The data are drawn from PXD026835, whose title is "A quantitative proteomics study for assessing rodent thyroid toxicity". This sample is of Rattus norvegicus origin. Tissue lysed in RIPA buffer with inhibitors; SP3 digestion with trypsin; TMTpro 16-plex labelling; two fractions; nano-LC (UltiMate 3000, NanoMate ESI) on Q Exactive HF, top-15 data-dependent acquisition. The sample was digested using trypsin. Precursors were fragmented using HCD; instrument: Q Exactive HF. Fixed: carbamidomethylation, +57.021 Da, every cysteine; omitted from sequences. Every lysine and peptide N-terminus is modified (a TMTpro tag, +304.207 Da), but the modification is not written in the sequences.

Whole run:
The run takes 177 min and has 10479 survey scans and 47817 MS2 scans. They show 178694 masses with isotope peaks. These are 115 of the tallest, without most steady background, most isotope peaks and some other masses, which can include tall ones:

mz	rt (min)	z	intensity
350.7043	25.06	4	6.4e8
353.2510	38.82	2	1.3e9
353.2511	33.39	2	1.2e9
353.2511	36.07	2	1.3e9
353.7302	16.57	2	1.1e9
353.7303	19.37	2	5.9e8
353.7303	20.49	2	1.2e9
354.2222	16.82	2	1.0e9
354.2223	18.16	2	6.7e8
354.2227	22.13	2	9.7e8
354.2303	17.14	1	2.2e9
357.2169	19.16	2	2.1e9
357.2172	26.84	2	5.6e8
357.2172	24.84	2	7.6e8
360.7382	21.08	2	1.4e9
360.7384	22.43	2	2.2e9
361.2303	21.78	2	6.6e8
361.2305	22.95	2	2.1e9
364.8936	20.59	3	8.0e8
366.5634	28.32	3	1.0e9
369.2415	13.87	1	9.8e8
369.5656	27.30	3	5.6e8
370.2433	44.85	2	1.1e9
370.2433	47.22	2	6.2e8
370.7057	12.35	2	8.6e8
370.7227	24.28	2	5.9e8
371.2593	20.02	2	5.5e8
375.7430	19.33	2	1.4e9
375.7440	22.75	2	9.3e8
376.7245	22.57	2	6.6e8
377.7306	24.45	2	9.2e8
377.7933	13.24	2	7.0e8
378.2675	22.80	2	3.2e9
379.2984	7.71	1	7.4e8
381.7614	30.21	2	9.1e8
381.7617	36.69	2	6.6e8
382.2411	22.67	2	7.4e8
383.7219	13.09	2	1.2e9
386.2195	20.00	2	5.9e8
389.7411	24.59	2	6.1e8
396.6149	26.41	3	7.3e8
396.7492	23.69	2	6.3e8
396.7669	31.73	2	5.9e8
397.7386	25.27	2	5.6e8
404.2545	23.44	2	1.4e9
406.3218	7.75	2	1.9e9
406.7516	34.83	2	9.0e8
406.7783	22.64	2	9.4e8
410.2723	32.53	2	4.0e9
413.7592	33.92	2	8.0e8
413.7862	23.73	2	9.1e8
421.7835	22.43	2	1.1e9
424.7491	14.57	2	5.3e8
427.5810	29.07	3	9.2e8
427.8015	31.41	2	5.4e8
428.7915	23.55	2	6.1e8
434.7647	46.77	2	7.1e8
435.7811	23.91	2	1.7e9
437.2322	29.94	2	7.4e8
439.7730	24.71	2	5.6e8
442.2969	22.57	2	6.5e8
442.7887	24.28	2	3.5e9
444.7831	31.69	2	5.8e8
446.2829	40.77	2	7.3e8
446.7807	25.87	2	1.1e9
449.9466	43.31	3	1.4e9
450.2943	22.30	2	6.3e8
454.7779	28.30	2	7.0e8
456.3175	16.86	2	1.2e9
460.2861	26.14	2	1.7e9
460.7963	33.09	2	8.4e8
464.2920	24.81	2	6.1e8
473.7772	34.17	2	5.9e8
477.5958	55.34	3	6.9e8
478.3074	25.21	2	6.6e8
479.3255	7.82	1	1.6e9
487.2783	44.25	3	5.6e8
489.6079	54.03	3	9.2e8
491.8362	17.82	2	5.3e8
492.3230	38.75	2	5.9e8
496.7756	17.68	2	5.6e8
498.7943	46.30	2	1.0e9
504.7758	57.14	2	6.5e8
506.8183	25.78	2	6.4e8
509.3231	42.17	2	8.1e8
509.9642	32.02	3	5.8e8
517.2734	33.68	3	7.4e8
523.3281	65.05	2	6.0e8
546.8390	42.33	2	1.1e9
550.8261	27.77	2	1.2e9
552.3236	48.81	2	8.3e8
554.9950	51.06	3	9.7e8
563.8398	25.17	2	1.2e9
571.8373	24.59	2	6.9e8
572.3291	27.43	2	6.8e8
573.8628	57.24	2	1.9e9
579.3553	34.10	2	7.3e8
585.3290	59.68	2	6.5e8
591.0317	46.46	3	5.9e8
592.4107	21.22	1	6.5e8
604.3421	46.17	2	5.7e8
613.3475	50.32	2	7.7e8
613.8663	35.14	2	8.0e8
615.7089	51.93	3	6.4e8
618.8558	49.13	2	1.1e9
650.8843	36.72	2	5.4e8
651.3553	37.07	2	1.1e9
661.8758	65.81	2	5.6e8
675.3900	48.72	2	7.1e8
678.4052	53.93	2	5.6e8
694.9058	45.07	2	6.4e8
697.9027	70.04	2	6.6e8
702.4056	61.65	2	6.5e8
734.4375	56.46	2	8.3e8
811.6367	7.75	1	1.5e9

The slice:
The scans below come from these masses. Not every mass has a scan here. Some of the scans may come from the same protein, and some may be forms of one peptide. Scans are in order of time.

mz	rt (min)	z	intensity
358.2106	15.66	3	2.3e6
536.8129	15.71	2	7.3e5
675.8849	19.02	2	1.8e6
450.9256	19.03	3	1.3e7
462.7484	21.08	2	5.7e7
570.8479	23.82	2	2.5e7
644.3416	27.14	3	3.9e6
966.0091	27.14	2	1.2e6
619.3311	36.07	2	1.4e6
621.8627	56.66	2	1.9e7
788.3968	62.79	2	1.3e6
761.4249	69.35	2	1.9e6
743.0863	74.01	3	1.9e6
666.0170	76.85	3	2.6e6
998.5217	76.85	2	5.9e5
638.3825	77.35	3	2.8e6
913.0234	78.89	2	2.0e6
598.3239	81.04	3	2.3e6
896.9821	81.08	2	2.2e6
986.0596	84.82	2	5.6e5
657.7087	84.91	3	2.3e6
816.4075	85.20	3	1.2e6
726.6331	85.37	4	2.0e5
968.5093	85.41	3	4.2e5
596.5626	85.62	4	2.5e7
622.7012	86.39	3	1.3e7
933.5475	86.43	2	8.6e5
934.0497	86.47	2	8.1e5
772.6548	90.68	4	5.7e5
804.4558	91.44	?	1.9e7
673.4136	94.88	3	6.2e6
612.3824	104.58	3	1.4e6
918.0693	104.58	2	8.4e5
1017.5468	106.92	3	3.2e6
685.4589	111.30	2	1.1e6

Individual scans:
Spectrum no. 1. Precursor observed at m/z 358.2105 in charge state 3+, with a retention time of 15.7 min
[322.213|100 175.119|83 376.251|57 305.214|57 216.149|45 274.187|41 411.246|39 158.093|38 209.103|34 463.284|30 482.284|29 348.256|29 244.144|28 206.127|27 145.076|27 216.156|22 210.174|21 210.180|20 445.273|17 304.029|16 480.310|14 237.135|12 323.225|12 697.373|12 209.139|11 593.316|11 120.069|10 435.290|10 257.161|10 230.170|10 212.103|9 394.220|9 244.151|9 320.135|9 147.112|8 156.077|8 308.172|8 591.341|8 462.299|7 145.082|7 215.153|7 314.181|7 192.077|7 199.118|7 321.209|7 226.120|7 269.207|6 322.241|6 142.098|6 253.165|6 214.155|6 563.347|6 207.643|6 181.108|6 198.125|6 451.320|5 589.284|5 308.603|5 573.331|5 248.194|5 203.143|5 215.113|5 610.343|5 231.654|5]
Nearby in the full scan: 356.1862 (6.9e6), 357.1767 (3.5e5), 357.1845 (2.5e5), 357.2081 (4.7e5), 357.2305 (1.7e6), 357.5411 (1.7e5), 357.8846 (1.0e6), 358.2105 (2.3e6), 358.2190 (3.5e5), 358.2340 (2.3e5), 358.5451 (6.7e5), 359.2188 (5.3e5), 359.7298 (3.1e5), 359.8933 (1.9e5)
Labelled peaks: 158.093 (y1-NH3); 175.119 (y1); 181.108 (internal AH-CO); 206.127 (y3²⁺); 209.103 (internal AH); 209.139 (internal HV-CO); 237.135 (internal HV); 257.161 (y2-NH3); 274.187 (y2); 305.214 (whole tag); 308.172 (internal AHV); 348.256 (a1); 376.251 (b1); 394.220 (y3-NH3); 411.246 (y3); 435.290 (a2); 445.273 (b2-H2O); 463.284 (b2); 482.284 (y4); 563.347 (a3); 573.331 (b3-H2O); 591.341 (b3); 593.316 (y5-NH3); 610.343 (y5); 697.373 (y6)
Top candidate: ASQAHVR
Posterior probability: 99%
Runners-up: nothing close
Protein: PDZ and LIM domain protein 5 (Pdlim5, Q62920)

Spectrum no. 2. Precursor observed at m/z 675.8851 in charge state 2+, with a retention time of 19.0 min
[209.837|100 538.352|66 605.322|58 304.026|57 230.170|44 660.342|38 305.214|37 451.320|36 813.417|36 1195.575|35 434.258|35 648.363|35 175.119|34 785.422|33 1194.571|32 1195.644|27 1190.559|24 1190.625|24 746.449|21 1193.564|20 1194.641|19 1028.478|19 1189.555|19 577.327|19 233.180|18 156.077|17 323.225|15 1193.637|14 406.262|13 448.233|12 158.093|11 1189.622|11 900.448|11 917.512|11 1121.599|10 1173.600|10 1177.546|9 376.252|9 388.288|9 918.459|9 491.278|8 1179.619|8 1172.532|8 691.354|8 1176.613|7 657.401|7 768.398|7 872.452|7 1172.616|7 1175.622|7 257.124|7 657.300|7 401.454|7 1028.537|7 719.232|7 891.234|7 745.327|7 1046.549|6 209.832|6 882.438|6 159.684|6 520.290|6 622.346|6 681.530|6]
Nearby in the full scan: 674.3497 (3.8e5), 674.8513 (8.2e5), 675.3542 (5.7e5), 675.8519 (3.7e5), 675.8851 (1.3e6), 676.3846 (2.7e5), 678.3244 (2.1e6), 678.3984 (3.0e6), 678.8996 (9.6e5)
Labelled peaks: 305.214 (whole tag); 406.262 (a1); 434.258 (b1); 451.320 (y1); 491.278 (b2); 538.352 (y2); 577.327 (a3); 605.322 (b3); 657.401 (y3-H2O); 746.449 (y4); 785.422 (a5); 813.417 (b5); 872.452 (a6); 882.438 (b6-H2O); 900.448 (b6); 917.512 (y6)
Top candidate: EGNAHSK
Posterior probability: 95%
Runners-up: nothing close
Protein: Polymeric immunoglobulin receptor (Pigr, P15083)

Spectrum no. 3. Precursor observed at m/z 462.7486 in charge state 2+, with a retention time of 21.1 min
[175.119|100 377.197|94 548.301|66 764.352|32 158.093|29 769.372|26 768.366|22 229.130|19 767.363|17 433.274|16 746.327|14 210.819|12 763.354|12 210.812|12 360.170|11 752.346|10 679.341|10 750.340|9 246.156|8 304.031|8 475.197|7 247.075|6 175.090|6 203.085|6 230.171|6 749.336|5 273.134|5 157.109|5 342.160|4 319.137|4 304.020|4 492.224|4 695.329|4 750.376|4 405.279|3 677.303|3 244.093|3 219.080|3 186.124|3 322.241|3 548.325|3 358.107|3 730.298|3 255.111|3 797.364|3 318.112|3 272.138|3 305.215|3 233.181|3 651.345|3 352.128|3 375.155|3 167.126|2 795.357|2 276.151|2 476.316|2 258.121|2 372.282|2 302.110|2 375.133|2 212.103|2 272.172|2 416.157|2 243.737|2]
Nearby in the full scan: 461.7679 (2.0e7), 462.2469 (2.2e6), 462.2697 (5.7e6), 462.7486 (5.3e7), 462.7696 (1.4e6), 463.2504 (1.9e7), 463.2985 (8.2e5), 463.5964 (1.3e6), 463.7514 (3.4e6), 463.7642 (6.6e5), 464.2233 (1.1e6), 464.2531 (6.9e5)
Labelled peaks: -
Top candidate: no peptide assigned

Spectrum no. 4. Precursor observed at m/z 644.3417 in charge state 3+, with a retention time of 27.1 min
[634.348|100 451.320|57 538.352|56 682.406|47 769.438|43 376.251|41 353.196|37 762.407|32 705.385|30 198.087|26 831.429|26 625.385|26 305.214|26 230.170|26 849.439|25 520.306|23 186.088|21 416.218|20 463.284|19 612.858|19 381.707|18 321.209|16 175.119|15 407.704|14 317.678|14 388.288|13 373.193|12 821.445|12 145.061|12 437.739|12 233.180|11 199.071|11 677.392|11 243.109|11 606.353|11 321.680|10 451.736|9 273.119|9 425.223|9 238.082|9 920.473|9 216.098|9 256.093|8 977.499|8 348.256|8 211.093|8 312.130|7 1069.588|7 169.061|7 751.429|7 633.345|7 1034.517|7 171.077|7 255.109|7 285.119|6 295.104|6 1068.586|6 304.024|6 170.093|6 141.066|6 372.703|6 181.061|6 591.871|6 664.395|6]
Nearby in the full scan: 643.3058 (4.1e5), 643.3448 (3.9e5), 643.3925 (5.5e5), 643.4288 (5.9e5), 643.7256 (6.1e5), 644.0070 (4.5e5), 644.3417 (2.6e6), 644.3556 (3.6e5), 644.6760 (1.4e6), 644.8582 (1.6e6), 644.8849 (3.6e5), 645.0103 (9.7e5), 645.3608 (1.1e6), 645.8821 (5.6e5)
Labelled peaks: 145.061 (internal SG); 186.088 (internal NA); 198.087 (internal QS-H2O); 216.098 (internal QS); 243.109 (internal GNA); 255.109 (internal GQS-H2O); 273.119 (internal GQS); 305.214 (whole tag); 348.256 (a1); 376.251 (b1); 451.320 (y1); 463.284 (b2); 520.306 (b3); 538.352 (y2); 606.353 (a4); 625.385 (y3); 634.348 (b4); 664.395 (y4-H2O); 677.392 (a5); 682.406 (y4); 705.385 (b5); 751.429 (y5-H2O); 762.407 (b6); 769.438 (y5); 821.445 (a7); 831.429 (b7-H2O); 849.439 (b7); 920.473 (b8); 977.499 (b9); 1034.517 (b10)
Top candidate: ASGNAGSAGGQSGSSK
Posterior probability: 99%
Runners-up: nothing close
Protein: Polymeric immunoglobulin receptor (Pigr, P15083)

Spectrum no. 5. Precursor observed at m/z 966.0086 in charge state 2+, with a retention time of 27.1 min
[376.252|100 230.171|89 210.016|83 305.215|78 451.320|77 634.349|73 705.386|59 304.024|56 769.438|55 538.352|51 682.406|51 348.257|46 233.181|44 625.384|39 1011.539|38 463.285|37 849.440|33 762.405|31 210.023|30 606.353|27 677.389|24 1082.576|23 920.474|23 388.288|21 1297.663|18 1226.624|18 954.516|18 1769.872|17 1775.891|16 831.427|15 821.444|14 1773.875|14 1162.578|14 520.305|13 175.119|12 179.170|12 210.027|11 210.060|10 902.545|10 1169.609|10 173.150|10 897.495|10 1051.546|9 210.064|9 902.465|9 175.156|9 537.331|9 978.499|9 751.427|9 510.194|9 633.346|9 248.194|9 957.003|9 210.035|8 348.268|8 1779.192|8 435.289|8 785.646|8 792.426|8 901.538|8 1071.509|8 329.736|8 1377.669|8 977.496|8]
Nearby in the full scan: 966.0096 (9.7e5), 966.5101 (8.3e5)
Same neutral mass as scan 4, at another charge and at about the same time. The peaks in common include scan 4's b7, b8, b9, y1, y2, y3, y4 and y5.
Labelled peaks: 305.215 (whole tag); 348.257 (a1); 376.252 (b1); 435.289 (a2); 451.320 (y1); 463.285 (b2); 520.305 (b3); 538.352 (y2); 606.353 (a4); 625.384 (y3); 634.349 (b4); 677.389 (a5); 682.406 (y4); 705.386 (b5); 751.427 (y5-H2O); 762.405 (b6); 769.438 (y5); 821.444 (a7); 831.427 (b7-H2O); 849.440 (b7); 897.495 (y6); 902.465 (b8-H2O); 920.474 (b8); 954.516 (y7); 957.003 (prec-H2O²⁺); 977.496 (b9); 978.499 (b9+i); 1011.539 (y8); 1082.576 (y9); 1162.578 (b11); 1169.609 (y10); 1226.624 (y11); 1297.663 (y12)
Top candidate: ASGNAGSAGGQSGSSK
Posterior probability: 99%
Runners-up: nothing close
Protein: Polymeric immunoglobulin receptor (Pigr, P15083)

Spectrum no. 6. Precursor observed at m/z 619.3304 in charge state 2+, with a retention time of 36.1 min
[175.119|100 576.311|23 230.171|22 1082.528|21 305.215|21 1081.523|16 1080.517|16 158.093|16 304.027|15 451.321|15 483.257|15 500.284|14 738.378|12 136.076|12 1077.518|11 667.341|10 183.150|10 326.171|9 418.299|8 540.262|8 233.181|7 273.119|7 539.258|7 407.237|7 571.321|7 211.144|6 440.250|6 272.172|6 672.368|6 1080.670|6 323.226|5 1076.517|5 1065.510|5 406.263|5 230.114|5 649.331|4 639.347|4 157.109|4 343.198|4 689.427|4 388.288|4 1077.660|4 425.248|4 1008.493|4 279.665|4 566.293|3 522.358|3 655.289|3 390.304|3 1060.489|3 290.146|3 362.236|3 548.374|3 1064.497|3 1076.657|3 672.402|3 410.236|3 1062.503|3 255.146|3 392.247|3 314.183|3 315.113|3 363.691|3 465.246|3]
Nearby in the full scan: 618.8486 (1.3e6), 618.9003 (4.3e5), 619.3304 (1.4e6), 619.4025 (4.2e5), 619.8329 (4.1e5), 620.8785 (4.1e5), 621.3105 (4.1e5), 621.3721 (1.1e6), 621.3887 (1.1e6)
Labelled peaks: 157.109 (y1-H2O); 158.093 (y1-NH3); 175.119 (y1); 273.119 (y2-NH3); 290.146 (y2); 305.215 (whole tag); 326.171 (internal PLD); 406.263 (b1); 483.257 (y4-NH3); 500.284 (y4); 566.293 (b2); 571.321 (y5); 639.347 (a3); 649.331 (b3-H2O); 667.341 (b3); 672.368 (y6); 738.378 (b4)
Top candidate: TCTAPLDR
Posterior probability: 99%
Runners-up: nothing close
Protein: Solute carrier family 25 member 25 (Slc25a25, A0A8I6AFK8)

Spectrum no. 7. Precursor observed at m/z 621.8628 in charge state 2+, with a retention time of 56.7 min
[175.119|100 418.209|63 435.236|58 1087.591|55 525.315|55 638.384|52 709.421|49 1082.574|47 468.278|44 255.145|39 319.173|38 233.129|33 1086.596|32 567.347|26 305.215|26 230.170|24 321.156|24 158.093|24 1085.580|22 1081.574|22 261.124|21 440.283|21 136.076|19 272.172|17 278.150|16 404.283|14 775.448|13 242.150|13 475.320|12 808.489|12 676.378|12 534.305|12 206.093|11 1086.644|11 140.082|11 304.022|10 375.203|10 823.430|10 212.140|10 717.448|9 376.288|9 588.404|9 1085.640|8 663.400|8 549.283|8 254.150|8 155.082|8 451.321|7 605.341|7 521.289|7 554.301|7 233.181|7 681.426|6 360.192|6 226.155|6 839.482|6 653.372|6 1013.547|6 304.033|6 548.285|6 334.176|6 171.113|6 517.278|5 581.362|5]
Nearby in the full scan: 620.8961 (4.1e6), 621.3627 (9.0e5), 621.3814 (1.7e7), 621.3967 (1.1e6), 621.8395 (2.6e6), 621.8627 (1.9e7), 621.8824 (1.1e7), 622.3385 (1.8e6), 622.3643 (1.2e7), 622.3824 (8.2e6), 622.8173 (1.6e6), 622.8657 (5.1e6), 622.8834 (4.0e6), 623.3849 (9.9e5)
Labelled peaks: 136.076 (imm Y); 158.093 (y1-NH3); 171.113 (internal VA); 175.119 (y1); 233.129 (internal PY-CO); 242.150 (internal VAA); 261.124 (internal PY); 305.215 (whole tag); 321.156 (y2-NH3); 360.192 (internal VPY); 418.209 (y3-NH3); 435.236 (y3); 440.283 (a1); 468.278 (b1); 517.278 (y4-NH3); 534.305 (y4); 567.347 (b2); 605.341 (y5); 638.384 (b3); 676.378 (y6); 681.426 (a4); 709.421 (b4); 775.448 (y7); 808.489 (b5)
Top candidate: YVAAVPYR
Posterior probability: 99%
Runners-up: nothing close
Protein: 7-dehydrocholesterol reductase (Dhcr7, Q9Z2Z8)

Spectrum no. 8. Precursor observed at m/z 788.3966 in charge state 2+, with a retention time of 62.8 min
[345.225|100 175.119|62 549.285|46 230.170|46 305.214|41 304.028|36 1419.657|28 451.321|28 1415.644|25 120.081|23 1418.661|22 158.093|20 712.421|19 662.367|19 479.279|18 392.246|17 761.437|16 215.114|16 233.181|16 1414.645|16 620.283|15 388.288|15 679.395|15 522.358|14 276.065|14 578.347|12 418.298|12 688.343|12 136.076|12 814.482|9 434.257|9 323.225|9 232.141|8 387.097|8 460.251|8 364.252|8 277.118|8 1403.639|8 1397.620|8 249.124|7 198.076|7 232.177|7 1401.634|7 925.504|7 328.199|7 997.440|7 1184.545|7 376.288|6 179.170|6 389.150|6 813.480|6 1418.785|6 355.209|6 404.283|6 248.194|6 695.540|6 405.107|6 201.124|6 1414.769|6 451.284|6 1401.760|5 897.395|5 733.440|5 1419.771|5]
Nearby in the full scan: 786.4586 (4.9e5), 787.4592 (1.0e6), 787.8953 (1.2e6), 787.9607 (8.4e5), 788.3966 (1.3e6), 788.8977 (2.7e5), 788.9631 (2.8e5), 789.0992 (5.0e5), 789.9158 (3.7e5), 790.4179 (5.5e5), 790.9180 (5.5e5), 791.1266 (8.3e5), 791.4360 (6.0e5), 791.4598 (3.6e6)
Labelled peaks: 120.081 (imm F); 158.093 (y1-NH3); 175.119 (y1); 215.114 (y2-NH3); 232.141 (y2); 305.214 (whole tag); 328.199 (y3-NH3); 345.225 (y3); 364.252 (a1); 387.097 (internal ECD-H2O); 389.150 (internal CDL); 392.246 (b1); 405.107 (internal ECD); 451.284 (a2); 460.251 (y4); 479.279 (b2); 578.347 (b3); 620.283 (y5); 679.395 (b4); 997.440 (y8)
Top candidate: SSVTFECDLGR isolated at M+1
Posterior probability: 99%
Runners-up: nothing close
Protein: Polymeric immunoglobulin receptor (Pigr, P15083)

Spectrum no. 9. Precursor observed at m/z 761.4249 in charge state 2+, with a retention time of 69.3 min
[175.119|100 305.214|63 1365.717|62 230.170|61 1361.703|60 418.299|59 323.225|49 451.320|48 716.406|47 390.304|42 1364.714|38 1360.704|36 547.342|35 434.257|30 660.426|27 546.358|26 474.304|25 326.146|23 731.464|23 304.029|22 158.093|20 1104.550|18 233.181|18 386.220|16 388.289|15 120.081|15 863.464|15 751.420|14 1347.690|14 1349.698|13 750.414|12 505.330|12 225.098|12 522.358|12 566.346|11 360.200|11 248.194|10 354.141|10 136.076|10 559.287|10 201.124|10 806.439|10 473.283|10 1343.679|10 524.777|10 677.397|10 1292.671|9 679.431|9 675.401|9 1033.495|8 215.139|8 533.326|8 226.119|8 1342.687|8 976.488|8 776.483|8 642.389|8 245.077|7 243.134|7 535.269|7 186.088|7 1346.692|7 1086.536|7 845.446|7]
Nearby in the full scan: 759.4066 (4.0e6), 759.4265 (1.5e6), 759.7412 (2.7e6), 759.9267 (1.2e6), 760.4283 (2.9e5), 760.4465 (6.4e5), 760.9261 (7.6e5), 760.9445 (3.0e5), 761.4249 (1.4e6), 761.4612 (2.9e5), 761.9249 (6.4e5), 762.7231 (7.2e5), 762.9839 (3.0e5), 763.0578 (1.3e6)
Labelled peaks: 158.093 (y1-NH3); 175.119 (y1); 305.214 (whole tag); 360.200 (y3); 390.304 (a1); 418.299 (b1); 473.283 (y4); 546.358 (b2); 677.397 (b3); 716.406 (y7); 806.439 (b4); 845.446 (y8); 863.464 (b5); 976.488 (y9); 1086.536 (y10-H2O); 1104.550 (y10)
Top candidate: LQMEGVSLGQR
Posterior probability: 99%
Runners-up: nothing close
Protein: Tetratricopeptide repeat protein 38 (Ttc38, D4ACL2)

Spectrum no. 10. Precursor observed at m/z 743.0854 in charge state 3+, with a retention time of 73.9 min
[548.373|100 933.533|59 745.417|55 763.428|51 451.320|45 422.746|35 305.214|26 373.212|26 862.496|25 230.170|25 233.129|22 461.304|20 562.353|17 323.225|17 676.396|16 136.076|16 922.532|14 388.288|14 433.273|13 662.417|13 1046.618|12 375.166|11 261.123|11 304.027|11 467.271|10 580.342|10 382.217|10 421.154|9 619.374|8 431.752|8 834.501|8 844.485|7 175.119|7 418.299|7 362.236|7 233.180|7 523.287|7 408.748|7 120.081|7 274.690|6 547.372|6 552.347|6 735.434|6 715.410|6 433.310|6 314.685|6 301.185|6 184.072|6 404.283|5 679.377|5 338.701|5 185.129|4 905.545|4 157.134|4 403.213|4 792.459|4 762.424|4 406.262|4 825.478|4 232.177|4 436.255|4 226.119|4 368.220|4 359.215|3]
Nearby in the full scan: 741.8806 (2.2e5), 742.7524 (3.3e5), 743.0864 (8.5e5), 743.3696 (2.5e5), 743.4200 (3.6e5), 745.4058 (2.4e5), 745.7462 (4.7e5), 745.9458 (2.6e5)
Labelled peaks: 136.076 (imm Y); 157.134 (internal AI-CO); 185.129 (internal AI); 233.129 (internal PY-CO); 261.123 (internal PY); 274.690 (y2²⁺); 305.214 (whole tag); 362.236 (b1); 375.166 (internal PYN); 421.154 (internal CPY); 433.310 (a2); 451.320 (y1); 461.304 (b2); 548.373 (y2); 562.353 (b3); 619.374 (b4); 662.417 (y3); 676.396 (b5); 735.434 (a6); 745.417 (b6-H2O); 763.428 (b6); 825.478 (y4); 834.501 (a7); 844.485 (b7-H2O); 862.496 (b7); 922.532 (y5); 933.533 (b8); 1046.618 (b9)
Top candidate: GVTGGSVAIVCPYNPK
Posterior probability: 99%
Runners-up: nothing close
Protein: Polymeric immunoglobulin receptor (Pigr, P15083)

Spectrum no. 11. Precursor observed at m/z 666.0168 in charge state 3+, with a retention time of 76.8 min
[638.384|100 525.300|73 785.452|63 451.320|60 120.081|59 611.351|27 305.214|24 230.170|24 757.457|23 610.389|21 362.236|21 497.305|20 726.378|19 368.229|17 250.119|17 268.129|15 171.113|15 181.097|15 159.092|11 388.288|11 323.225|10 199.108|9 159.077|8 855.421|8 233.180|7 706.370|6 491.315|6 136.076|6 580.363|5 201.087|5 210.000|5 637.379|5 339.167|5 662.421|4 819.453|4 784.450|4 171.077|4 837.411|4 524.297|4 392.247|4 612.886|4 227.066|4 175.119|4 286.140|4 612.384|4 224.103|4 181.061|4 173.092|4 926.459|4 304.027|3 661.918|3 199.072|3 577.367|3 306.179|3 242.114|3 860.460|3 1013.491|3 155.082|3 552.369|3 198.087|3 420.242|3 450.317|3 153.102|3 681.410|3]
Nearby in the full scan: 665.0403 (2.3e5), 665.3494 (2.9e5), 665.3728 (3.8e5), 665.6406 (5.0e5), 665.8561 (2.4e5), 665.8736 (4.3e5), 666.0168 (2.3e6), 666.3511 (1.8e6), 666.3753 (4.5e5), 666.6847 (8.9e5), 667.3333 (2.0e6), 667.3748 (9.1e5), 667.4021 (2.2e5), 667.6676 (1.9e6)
Labelled peaks: 120.081 (imm F); 136.076 (imm Y); 159.077 (internal SA); 171.113 (internal PT-CO); 173.092 (internal AE-CO); 181.097 (internal PT-H2O); 199.108 (internal PT); 201.087 (internal AE); 268.129 (internal PTS-H2O); 286.140 (internal PTS); 305.214 (whole tag); 306.179 (y2²⁺); 362.236 (b1); 451.320 (y1); 497.305 (a2); 525.300 (b2); 610.389 (a3); 611.351 (y2); 638.384 (b3); 726.378 (y3); 757.457 (a4); 785.452 (b4); 837.411 (y4-H2O); 855.421 (y4); 926.459 (y5); 1013.491 (y6)
Top candidate: GYLFPTSAEDCK
Posterior probability: 99%
Runners-up: nothing close
Protein: 7-dehydrocholesterol reductase (Dhcr7, Q9Z2Z8)

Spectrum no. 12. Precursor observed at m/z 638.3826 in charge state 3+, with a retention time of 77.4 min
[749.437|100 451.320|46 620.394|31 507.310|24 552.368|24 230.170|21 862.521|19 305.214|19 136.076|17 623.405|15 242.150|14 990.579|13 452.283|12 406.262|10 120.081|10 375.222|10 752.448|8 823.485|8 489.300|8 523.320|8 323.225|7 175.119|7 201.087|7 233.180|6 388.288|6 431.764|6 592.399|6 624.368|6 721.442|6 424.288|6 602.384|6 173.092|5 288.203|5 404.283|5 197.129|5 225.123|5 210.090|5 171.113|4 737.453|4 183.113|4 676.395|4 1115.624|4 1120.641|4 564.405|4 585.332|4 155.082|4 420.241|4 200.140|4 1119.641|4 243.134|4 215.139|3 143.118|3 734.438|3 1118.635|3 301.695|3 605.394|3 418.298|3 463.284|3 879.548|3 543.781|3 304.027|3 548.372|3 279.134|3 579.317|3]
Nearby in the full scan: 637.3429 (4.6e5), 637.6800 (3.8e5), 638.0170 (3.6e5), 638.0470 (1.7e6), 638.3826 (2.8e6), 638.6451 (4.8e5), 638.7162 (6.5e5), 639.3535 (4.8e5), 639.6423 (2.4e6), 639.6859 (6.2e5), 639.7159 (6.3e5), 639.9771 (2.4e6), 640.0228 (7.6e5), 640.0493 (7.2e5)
Labelled peaks: 143.118 (internal VA-CO); 155.082 (internal AT-H2O); 171.113 (internal VA); 173.092 (internal AT); 197.129 (internal TI-H2O); 201.087 (internal AE); 215.139 (internal TI); 225.123 (internal IE-H2O); 242.150 (internal LQ); 243.134 (internal IE); 305.214 (whole tag); 406.262 (b1); 451.320 (y1); 489.300 (b2-H2O); 507.310 (b2); 552.368 (y2); 592.399 (a3); 602.384 (b3-H2O); 605.394 (y3-H2O); 620.394 (b3); 623.405 (y3); 721.442 (a4); 734.438 (y4-H2O); 749.437 (b4); 752.448 (y4); 823.485 (y5); 862.521 (b5); 990.579 (b6)
Top candidate: TTIELQVAEATK isolated at M+1
Posterior probability: 99%
Runners-up: nothing close
Protein: Polymeric immunoglobulin receptor (Pigr, P15083)

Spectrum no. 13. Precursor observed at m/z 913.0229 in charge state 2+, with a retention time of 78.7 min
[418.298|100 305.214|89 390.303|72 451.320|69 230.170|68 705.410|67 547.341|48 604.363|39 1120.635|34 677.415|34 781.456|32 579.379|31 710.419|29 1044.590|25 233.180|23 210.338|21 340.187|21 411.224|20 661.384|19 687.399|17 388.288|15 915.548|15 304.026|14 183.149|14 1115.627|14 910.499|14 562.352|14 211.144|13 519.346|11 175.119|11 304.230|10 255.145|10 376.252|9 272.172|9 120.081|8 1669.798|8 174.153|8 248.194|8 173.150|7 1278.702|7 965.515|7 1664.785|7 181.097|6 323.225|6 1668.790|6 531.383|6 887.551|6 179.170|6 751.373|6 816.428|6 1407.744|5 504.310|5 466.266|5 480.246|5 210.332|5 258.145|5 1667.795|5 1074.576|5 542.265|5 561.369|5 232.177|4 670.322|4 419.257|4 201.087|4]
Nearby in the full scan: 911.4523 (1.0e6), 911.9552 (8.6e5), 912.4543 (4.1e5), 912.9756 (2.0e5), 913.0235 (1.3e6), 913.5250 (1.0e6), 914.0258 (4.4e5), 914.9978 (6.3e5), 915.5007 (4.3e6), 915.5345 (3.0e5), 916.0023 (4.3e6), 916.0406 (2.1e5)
Labelled peaks: 183.149 (internal PL-CO); 201.087 (internal EA); 211.144 (internal PL); 305.214 (whole tag); 340.187 (internal PLE); 390.303 (a1); 411.224 (internal PLEA); 418.298 (b1); 451.320 (y1); 519.346 (a2); 542.265 (internal PLEAM); 547.341 (b2); 561.369 (y2-H2O); 562.352 (y2-NH3); 579.379 (y2); 604.363 (b3); 670.322 (internal PLEAMQ); 677.415 (a4); 687.399 (b4-H2O); 705.410 (b4); 710.419 (y3); 781.456 (y4); 887.551 (a6); 910.499 (y5); 915.548 (b6); 1044.590 (b7); 1115.627 (b8); 1120.635 (y7); 1278.702 (y9); 1407.744 (y10)
Top candidate: IEGTPLEAMQK
Posterior probability: 99%
Runners-up: nothing close
Protein: NADH dehydrogenase [ubiquinone] 1 beta subcomplex subunit 3 (Ndufb3, A0A8I5Y9A4)

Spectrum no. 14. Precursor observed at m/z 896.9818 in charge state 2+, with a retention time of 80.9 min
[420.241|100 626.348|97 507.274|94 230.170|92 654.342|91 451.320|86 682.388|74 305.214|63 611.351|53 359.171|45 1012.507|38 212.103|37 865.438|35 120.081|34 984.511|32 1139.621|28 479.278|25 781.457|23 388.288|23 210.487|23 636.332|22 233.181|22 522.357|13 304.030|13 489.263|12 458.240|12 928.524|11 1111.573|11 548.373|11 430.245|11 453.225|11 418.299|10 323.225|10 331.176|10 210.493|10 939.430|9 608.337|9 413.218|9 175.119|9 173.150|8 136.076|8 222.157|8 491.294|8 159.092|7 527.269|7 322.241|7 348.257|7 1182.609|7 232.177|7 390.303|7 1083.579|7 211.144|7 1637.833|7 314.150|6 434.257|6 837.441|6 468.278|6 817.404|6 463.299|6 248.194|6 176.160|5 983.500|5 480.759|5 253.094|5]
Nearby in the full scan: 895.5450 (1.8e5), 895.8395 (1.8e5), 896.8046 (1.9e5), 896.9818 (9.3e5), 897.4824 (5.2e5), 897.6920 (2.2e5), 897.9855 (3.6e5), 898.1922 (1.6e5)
Labelled peaks: 120.081 (imm F); 212.103 (internal PN); 305.214 (whole tag); 359.171 (internal FPN); 420.241 (b1); 451.320 (y1); 458.240 (internal PNFV); 479.278 (a2); 489.263 (b2-H2O); 507.274 (b2); 611.351 (y2); 626.348 (a3); 636.332 (b3-H2O); 654.342 (b3); 682.388 (y3); 781.457 (y4); 837.441 (a5); 865.438 (b5); 928.524 (y5); 984.511 (a6); 1012.507 (b6); 1083.579 (a7); 1111.573 (b7); 1139.621 (y7); 1182.609 (b8)
Top candidate: DSFPNFVACK
Posterior probability: 99%
Runners-up: nothing close
Protein: NADH dehydrogenase [ubiquinone] 1 beta subcomplex subunit 7 (Ndufb7, D3ZLT1)

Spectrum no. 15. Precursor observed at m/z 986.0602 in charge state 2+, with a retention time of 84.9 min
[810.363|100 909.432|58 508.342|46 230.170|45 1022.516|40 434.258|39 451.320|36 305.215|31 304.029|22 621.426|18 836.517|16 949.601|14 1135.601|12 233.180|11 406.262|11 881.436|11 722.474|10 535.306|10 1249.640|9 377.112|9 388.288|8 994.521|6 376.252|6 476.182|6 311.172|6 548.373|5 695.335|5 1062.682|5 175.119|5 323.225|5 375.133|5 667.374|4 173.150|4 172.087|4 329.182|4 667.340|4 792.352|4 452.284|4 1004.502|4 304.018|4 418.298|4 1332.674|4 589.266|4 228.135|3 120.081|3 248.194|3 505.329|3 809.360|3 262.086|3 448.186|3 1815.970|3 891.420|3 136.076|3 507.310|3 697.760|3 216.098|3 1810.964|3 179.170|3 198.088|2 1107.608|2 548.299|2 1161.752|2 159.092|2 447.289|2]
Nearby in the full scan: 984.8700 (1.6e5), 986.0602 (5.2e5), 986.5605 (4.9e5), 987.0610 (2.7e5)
Labelled peaks: 198.088 (internal NT-H2O); 216.098 (internal NT); 228.135 (internal IN); 262.086 (internal TC); 305.215 (whole tag); 311.172 (internal INT-H2O); 329.182 (internal INT); 375.133 (internal CDV); 377.112 (internal TCD); 406.262 (a1); 434.258 (b1); 451.320 (y1); 476.182 (internal TCDV); 507.310 (a2); 508.342 (y2); 535.306 (b2); 621.426 (y3); 667.340 (a3); 695.335 (b3); 722.474 (y4); 792.352 (b4-H2O); 810.363 (b4); 836.517 (y5); 881.436 (a5); 891.420 (b5-H2O); 909.432 (b5); 949.601 (y6); 994.521 (a6); 1004.502 (b6-H2O); 1022.516 (b6); 1062.682 (y7); 1107.608 (a7); 1135.601 (b7); 1161.752 (y8); 1249.640 (b8); 1332.674 (b9-H2O)
Top candidate: ETCDVIINTLGK
Posterior probability: 99%
Runners-up: nothing close
Protein: Polymeric immunoglobulin receptor (Pigr, P15083)

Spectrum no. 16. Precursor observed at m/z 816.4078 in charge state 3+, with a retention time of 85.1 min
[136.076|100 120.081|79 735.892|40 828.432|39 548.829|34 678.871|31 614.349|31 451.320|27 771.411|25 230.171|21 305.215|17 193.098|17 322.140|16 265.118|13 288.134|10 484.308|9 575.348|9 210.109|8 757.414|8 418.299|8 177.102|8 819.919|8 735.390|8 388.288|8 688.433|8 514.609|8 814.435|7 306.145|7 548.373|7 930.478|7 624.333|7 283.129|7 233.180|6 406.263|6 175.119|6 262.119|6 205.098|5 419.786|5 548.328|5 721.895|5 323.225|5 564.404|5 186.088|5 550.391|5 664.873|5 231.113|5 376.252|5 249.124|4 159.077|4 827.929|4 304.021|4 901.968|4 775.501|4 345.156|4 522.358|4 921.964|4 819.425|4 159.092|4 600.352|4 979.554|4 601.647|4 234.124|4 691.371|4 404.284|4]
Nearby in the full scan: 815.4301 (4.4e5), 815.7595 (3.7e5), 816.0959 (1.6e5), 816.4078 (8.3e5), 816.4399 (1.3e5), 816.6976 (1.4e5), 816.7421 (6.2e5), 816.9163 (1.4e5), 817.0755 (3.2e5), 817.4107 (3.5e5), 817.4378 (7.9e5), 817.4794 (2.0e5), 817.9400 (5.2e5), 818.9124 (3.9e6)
Labelled peaks: 120.081 (imm F); 136.076 (imm Y); 159.077 (internal TG); 177.102 (internal FG-CO); 186.088 (internal NA); 205.098 (internal FG); 231.113 (internal FT-H2O); 234.124 (internal NF-CO); 249.124 (internal FT); 262.119 (internal NF); 265.118 (y2-H2O); 283.129 (y2); 288.134 (internal GFT-H2O); 305.215 (whole tag); 306.145 (internal GFT); 322.140 (y3-H2O); 406.263 (b1); 419.786 (b2²⁺); 484.308 (b3²⁺); 548.829 (b4²⁺); 614.349 (b5²⁺); 678.871 (b6²⁺); 735.892 (b7²⁺); 771.411 (b8²⁺); 819.425 (b9-H2O²⁺); 819.919 (b9-NH3²⁺); 828.432 (b9²⁺); 901.968 (b10²⁺); 921.964 (b11-NH3²⁺); 930.478 (b11²⁺)
Top candidate: TKEEMENANFGFTGYT
Posterior probability: 99%
Runners-up: nothing close
Protein: NADH dehydrogenase [ubiquinone] 1 alpha subcomplex subunit 13 (rCG_38845, A6KAA4)

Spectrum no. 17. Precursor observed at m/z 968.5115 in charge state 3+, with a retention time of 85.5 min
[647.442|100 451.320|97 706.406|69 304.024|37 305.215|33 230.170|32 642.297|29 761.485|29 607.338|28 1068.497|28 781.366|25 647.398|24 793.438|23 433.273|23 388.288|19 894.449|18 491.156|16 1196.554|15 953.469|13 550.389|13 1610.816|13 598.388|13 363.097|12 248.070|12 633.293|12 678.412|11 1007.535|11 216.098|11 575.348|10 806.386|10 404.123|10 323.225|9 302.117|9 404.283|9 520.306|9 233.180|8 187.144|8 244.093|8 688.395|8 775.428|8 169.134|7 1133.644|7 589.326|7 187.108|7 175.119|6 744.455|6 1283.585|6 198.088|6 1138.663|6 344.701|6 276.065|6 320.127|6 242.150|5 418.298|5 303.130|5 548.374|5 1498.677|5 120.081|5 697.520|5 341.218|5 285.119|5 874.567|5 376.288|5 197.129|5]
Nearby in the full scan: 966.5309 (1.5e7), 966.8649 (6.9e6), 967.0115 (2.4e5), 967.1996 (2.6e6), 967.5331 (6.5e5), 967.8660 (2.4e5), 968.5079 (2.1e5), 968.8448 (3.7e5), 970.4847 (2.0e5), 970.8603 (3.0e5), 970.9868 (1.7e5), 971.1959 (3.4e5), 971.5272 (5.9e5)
Labelled peaks: 169.134 (internal PV-CO); 187.108 (internal SV); 197.129 (internal PV); 198.088 (internal QS-H2O); 216.098 (internal QS); 242.150 (internal QI); 244.093 (internal DQ); 248.070 (internal SC); 276.065 (internal CD); 285.119 (internal QSS-H2O); 302.117 (internal SMT-H2O); 303.130 (internal QSS); 305.215 (whole tag); 320.127 (internal SMT); 341.218 (internal QIV); 363.097 (internal SCD); 404.123 (internal CDQ); 433.273 (b1); 451.320 (y1); 491.156 (internal SCDQ); 520.306 (b2); 550.389 (y2); 589.326 (b3-H2O); 607.338 (b3); 647.442 (y3); 678.412 (a4); 688.395 (b4-H2O); 706.406 (b4); 744.455 (y4-NH3); 761.485 (y4); 775.428 (b5-H2O); 793.438 (b5); 874.567 (y5); 953.469 (b6); 1068.497 (b7); 1196.554 (b8); 1283.585 (b9); 1498.677 (b11)
Top candidate: QSSVSCDQSSQIVSMTLNPVK
Posterior probability: 99%
Runners-up: nothing close
Protein: Polymeric immunoglobulin receptor (Pigr, P15083)

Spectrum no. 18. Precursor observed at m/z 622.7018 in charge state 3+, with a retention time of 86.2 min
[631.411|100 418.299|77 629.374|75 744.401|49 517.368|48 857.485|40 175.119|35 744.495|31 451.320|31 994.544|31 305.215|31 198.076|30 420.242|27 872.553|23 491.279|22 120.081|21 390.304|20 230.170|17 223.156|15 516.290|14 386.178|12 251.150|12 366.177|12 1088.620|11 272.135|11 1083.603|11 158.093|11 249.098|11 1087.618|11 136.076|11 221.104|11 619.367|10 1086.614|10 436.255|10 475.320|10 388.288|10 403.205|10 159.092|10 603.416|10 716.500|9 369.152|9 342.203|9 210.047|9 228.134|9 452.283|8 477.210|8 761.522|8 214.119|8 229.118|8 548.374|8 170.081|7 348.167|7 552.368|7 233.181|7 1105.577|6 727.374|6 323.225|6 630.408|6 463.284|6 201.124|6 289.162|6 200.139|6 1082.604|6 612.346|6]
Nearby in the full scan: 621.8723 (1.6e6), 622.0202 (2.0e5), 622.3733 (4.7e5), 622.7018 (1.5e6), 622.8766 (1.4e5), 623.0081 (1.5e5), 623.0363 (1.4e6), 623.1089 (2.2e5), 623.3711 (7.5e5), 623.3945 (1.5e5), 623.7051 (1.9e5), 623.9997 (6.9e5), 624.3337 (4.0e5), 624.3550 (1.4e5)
Labelled peaks: 158.093 (y1-NH3); 175.119 (y1); 200.139 (internal NL-CO); 201.124 (internal LD-CO); 214.119 (internal VN); 223.156 (internal HL-CO); 228.134 (internal NL); 229.118 (internal LD); 251.150 (internal HL); 272.135 (y2-NH3); 289.162 (y2); 305.215 (whole tag); 342.203 (internal LDL); 366.177 (internal HLD); 386.178 (y3-NH3); 390.304 (a1); 403.205 (y3); 418.299 (b1); 420.242 (y7-H2O²⁺); 516.290 (y4); 517.368 (b2); 603.416 (a3); 612.346 (y5-NH3); 619.367 (b8²⁺); 629.374 (y5); 631.411 (b3); 716.500 (a4); 727.374 (y6-NH3); 744.401 (y6); 744.495 (b4); 857.485 (y7); 872.553 (b5); 994.544 (y8); 1105.577 (y9-NH3)
Top candidate: LVNLQHLDLLNNR
Posterior probability: 99%
Runners-up: nothing close
Protein: Leucine-rich repeat-containing protein 59 (Lrrc59, Q5RJR8)

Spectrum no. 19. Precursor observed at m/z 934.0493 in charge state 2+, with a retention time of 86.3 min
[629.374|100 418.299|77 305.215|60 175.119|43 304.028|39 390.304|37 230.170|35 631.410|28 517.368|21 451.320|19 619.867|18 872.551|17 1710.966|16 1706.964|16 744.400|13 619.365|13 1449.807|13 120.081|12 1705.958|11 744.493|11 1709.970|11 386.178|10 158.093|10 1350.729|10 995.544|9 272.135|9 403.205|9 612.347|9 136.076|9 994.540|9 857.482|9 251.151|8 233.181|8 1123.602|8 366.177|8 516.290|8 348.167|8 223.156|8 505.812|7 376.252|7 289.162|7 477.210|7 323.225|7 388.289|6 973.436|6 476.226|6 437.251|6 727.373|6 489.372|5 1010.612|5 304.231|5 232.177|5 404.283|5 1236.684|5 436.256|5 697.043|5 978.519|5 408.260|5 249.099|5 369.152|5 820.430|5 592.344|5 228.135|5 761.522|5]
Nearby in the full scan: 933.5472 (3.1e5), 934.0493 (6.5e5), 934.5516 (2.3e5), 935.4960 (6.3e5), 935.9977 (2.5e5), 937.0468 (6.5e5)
Labelled peaks: 158.093 (y1-NH3); 175.119 (y1); 223.156 (internal HL-CO); 228.135 (internal NL); 251.151 (internal HL); 272.135 (y2-NH3); 289.162 (y2); 305.215 (whole tag); 366.177 (internal HLD); 386.178 (y3-NH3); 390.304 (a1); 403.205 (y3); 418.299 (b1); 489.372 (a2); 516.290 (y4); 517.368 (b2); 612.347 (y5-NH3); 619.365 (b8²⁺); 619.867 (b8²⁺+i); 629.374 (y5); 631.410 (b3); 727.373 (y6-NH3); 744.400 (y6); 744.493 (b4); 857.482 (y7); 872.551 (b5); 994.540 (y8); 995.544 (y8+i)
Top candidate: LVNLQHLDLLNNR isolated at M+1
Posterior probability: 99%
Runners-up: nothing close
Protein: Leucine-rich repeat-containing protein 59 (Lrrc59, Q5RJR8)

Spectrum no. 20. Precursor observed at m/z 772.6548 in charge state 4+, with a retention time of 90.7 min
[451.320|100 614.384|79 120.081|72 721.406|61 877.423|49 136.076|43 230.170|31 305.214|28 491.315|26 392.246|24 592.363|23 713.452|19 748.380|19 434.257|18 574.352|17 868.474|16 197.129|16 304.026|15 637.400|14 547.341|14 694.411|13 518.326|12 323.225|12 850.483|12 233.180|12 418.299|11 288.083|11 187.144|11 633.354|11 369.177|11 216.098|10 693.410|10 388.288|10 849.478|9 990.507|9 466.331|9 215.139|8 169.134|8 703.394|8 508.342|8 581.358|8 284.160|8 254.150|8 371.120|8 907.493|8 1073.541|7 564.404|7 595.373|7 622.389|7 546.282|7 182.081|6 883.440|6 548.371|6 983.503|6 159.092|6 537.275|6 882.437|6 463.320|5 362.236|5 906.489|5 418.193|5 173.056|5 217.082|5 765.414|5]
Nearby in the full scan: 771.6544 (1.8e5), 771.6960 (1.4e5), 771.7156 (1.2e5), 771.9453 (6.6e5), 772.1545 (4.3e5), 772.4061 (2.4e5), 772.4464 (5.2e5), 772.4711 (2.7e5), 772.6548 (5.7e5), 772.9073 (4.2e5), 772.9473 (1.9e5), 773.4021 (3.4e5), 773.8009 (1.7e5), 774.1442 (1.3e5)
Labelled peaks: -
Top candidate: unidentified

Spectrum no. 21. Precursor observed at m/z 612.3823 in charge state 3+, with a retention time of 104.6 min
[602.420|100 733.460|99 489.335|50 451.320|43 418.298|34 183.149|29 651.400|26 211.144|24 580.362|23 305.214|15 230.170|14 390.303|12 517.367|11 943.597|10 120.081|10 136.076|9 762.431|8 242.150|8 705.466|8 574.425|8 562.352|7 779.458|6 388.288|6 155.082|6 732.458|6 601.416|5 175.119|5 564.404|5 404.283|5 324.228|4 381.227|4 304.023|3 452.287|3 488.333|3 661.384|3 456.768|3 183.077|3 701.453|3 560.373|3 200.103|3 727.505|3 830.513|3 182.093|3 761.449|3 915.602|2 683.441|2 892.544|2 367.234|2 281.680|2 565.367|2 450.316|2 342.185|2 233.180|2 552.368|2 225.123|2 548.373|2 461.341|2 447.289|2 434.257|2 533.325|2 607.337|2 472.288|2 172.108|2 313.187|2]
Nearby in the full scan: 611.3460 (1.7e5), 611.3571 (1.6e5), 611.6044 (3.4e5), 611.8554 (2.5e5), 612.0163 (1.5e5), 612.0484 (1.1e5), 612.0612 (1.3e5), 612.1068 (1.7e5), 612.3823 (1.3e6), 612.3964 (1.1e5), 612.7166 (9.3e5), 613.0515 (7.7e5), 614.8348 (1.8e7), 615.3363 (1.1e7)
Labelled peaks: 172.108 (internal QA-CO); 183.149 (internal PL-CO); 200.103 (internal QA); 211.144 (internal PL); 242.150 (internal LQ); 281.680 (y2-H2O²⁺); 305.214 (whole tag); 313.187 (internal LQA); 324.228 (internal PLL); 342.185 (internal LMP); 381.227 (y4-H2O²⁺); 390.303 (a1); 418.298 (b1); 451.320 (y1); 452.287 (internal PLLQ); 461.341 (a2); 489.335 (b2); 562.352 (y2-H2O); 574.425 (a3); 580.362 (y2); 602.420 (b3); 651.400 (y3); 705.466 (a4); 733.460 (b4); 761.449 (y4-H2O); 762.431 (y4-NH3); 779.458 (y4); 830.513 (b5); 892.544 (y5); 915.602 (a6); 943.597 (b6)
Top candidate: IALMPLLQAEK
Posterior probability: 99%
Runners-up: nothing close
Protein: NADH dehydrogenase [ubiquinone] 1 alpha subcomplex subunit 13 (rCG_38845, A6KAA4)

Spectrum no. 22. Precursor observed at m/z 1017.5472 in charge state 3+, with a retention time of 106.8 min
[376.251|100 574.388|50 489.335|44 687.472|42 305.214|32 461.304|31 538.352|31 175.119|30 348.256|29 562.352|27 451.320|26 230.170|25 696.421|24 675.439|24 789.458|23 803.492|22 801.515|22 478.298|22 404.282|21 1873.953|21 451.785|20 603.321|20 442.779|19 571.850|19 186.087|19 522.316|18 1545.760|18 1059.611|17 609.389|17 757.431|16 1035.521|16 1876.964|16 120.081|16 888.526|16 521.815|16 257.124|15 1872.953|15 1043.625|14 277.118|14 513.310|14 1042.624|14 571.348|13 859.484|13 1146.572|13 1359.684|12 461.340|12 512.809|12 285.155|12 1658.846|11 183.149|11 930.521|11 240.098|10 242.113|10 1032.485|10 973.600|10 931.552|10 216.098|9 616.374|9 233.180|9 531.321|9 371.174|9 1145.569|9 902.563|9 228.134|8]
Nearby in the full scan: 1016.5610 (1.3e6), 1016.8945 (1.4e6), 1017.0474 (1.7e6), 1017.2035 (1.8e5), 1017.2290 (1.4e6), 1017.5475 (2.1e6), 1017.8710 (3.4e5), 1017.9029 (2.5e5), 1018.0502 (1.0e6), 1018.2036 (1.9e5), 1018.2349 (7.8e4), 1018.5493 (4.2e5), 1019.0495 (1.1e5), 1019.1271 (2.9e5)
Labelled peaks: 175.119 (y1); 305.214 (whole tag); 404.282 (b1); 562.352 (b3); 675.439 (b4); 757.431 (y7); 803.492 (b5); 931.552 (b6); 1035.521 (y9); 1059.611 (b7)
Top candidate: VTGLQQQPLCTSVNAIYDNAVQGLR isolated at M+1
Posterior probability: 85%
Runners-up: nothing close
Protein: Leucine-rich repeat-containing protein 59 (Lrrc59, Q5RJR8)

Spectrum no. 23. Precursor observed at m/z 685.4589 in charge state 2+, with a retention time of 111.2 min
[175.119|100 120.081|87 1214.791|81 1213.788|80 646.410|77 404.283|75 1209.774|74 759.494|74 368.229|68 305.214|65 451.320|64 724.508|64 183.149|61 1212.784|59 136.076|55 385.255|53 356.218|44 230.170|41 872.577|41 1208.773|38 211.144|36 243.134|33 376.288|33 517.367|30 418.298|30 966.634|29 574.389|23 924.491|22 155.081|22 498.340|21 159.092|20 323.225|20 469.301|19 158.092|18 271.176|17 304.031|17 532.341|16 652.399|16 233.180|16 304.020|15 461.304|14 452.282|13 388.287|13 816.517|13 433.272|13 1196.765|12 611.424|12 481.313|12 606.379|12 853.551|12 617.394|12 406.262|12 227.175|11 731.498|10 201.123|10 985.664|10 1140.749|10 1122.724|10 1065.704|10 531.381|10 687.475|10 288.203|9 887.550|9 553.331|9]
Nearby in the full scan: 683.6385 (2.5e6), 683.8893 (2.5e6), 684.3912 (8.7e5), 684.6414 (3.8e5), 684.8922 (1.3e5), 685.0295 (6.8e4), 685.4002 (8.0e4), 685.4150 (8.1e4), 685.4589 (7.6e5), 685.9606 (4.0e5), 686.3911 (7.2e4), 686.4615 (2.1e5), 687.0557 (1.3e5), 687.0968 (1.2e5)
Labelled peaks: 158.092 (y1-NH3); 175.119 (y1); 271.176 (y2-NH3); 288.203 (y2); 305.214 (whole tag); 356.218 (internal IEL); 368.229 (y3-NH3); 376.288 (a1); 385.255 (y3); 404.283 (b1); 469.301 (internal IELL); 481.313 (y4-NH3); 498.340 (y4); 517.367 (b2); 611.424 (y5); 646.410 (b3); 724.508 (y6); 731.498 (a4); 759.494 (b4); 853.551 (y7); 872.577 (b5); 966.634 (y8); 985.664 (b6)
Top candidate: VIELLLPIR
Posterior probability: 99%
Runners-up: nothing close
Protein: Tetratricopeptide repeat protein 38 (Ttc38, D4ACL2)

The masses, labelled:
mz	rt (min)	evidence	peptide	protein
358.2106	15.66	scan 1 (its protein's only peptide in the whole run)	ASQAHVR	Pdlim5 (rests on one peptide)
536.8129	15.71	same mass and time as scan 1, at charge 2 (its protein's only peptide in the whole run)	ASQAHVR	Pdlim5 (rests on one peptide)
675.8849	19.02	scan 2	EGNAHSK	Pigr
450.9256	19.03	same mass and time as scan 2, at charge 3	EGNAHSK	Pigr
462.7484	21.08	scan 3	unassigned	-
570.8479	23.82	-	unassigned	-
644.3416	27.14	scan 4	ASGNAGSAGGQSGSSK	Pigr
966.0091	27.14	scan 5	ASGNAGSAGGQSGSSK	Pigr
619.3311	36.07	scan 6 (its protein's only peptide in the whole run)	TCTAPLDR	Slc25a25 (rests on one peptide)
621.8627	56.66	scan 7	YVAAVPYR	Dhcr7
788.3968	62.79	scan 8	SSVTFECDLGR isolated at M+1	Pigr
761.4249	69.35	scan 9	LQMEGVSLGQR	Ttc38
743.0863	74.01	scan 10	GVTGGSVAIVCPYNPK	Pigr
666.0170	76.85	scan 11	GYLFPTSAEDCK	Dhcr7
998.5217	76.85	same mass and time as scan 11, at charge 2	GYLFPTSAEDCK	Dhcr7
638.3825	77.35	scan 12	TTIELQVAEATK isolated at M+1	Pigr
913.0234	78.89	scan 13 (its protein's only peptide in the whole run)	IEGTPLEAMQK	Ndufb3 (rests on one peptide)
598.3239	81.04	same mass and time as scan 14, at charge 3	DSFPNFVACK	Ndufb7
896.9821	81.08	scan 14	DSFPNFVACK	Ndufb7
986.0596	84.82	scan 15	ETCDVIINTLGK	Pigr
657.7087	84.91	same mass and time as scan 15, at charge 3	ETCDVIINTLGK	Pigr
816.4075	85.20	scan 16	TKEEMENANFGFTGYT	NADH dehydrogenase [ubiquinone] 1 alpha subcomplex subunit 13 (A6KAA4)
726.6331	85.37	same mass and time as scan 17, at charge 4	QSSVSCDQSSQIVSMTLNPVK	Pigr
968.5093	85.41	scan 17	QSSVSCDQSSQIVSMTLNPVK	Pigr
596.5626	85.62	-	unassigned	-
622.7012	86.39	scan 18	LVNLQHLDLLNNR	Lrrc59
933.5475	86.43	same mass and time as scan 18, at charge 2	LVNLQHLDLLNNR	Lrrc59
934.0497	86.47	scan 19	LVNLQHLDLLNNR isolated at M+1	Lrrc59
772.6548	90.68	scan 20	unassigned	-
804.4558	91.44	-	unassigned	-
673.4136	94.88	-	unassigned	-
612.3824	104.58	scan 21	IALMPLLQAEK	NADH dehydrogenase [ubiquinone] 1 alpha subcomplex subunit 13 (A6KAA4)
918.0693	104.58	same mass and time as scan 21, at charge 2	IALMPLLQAEK	NADH dehydrogenase [ubiquinone] 1 alpha subcomplex subunit 13 (A6KAA4)
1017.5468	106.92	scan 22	VTGLQQQPLCTSVNAIYDNAVQGLR isolated at M+1	Lrrc59
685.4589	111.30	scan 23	VIELLLPIR	Ttc38

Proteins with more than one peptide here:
- Scans 2, 4, 5, 8, 10, 12, 15 and 17: 7 peptides of Polymeric immunoglobulin receptor (Pigr, P15083). These scans cover residues 156-162, 251-261, 276-287, 360-375, 450-461, 517-537 and 628-643 of its 769 residues.
- Scans 7 and 11: 2 peptides of 7-dehydrocholesterol reductase (Dhcr7, Q9Z2Z8). These scans cover residues 195-206 and 458-465 of its 471 residues.
- Scans 9 and 23: 2 peptides of Tetratricopeptide repeat protein 38 (Ttc38, D4ACL2). These scans cover residues 345-355 and 437-445 of its 512 residues.
- Scans 16 and 21: 2 peptides of NADH dehydrogenase [ubiquinone] 1 alpha subcomplex subunit 13 (rCG_38845, A6KAA4). These scans cover residues 35-45 and 95-110 of its 110 residues.
- Scans 18, 19 and 22: 2 peptides of Leucine-rich repeat-containing protein 59 (Lrrc59, Q5RJR8). These scans cover residues 84-96 and 268-292 of its 307 residues.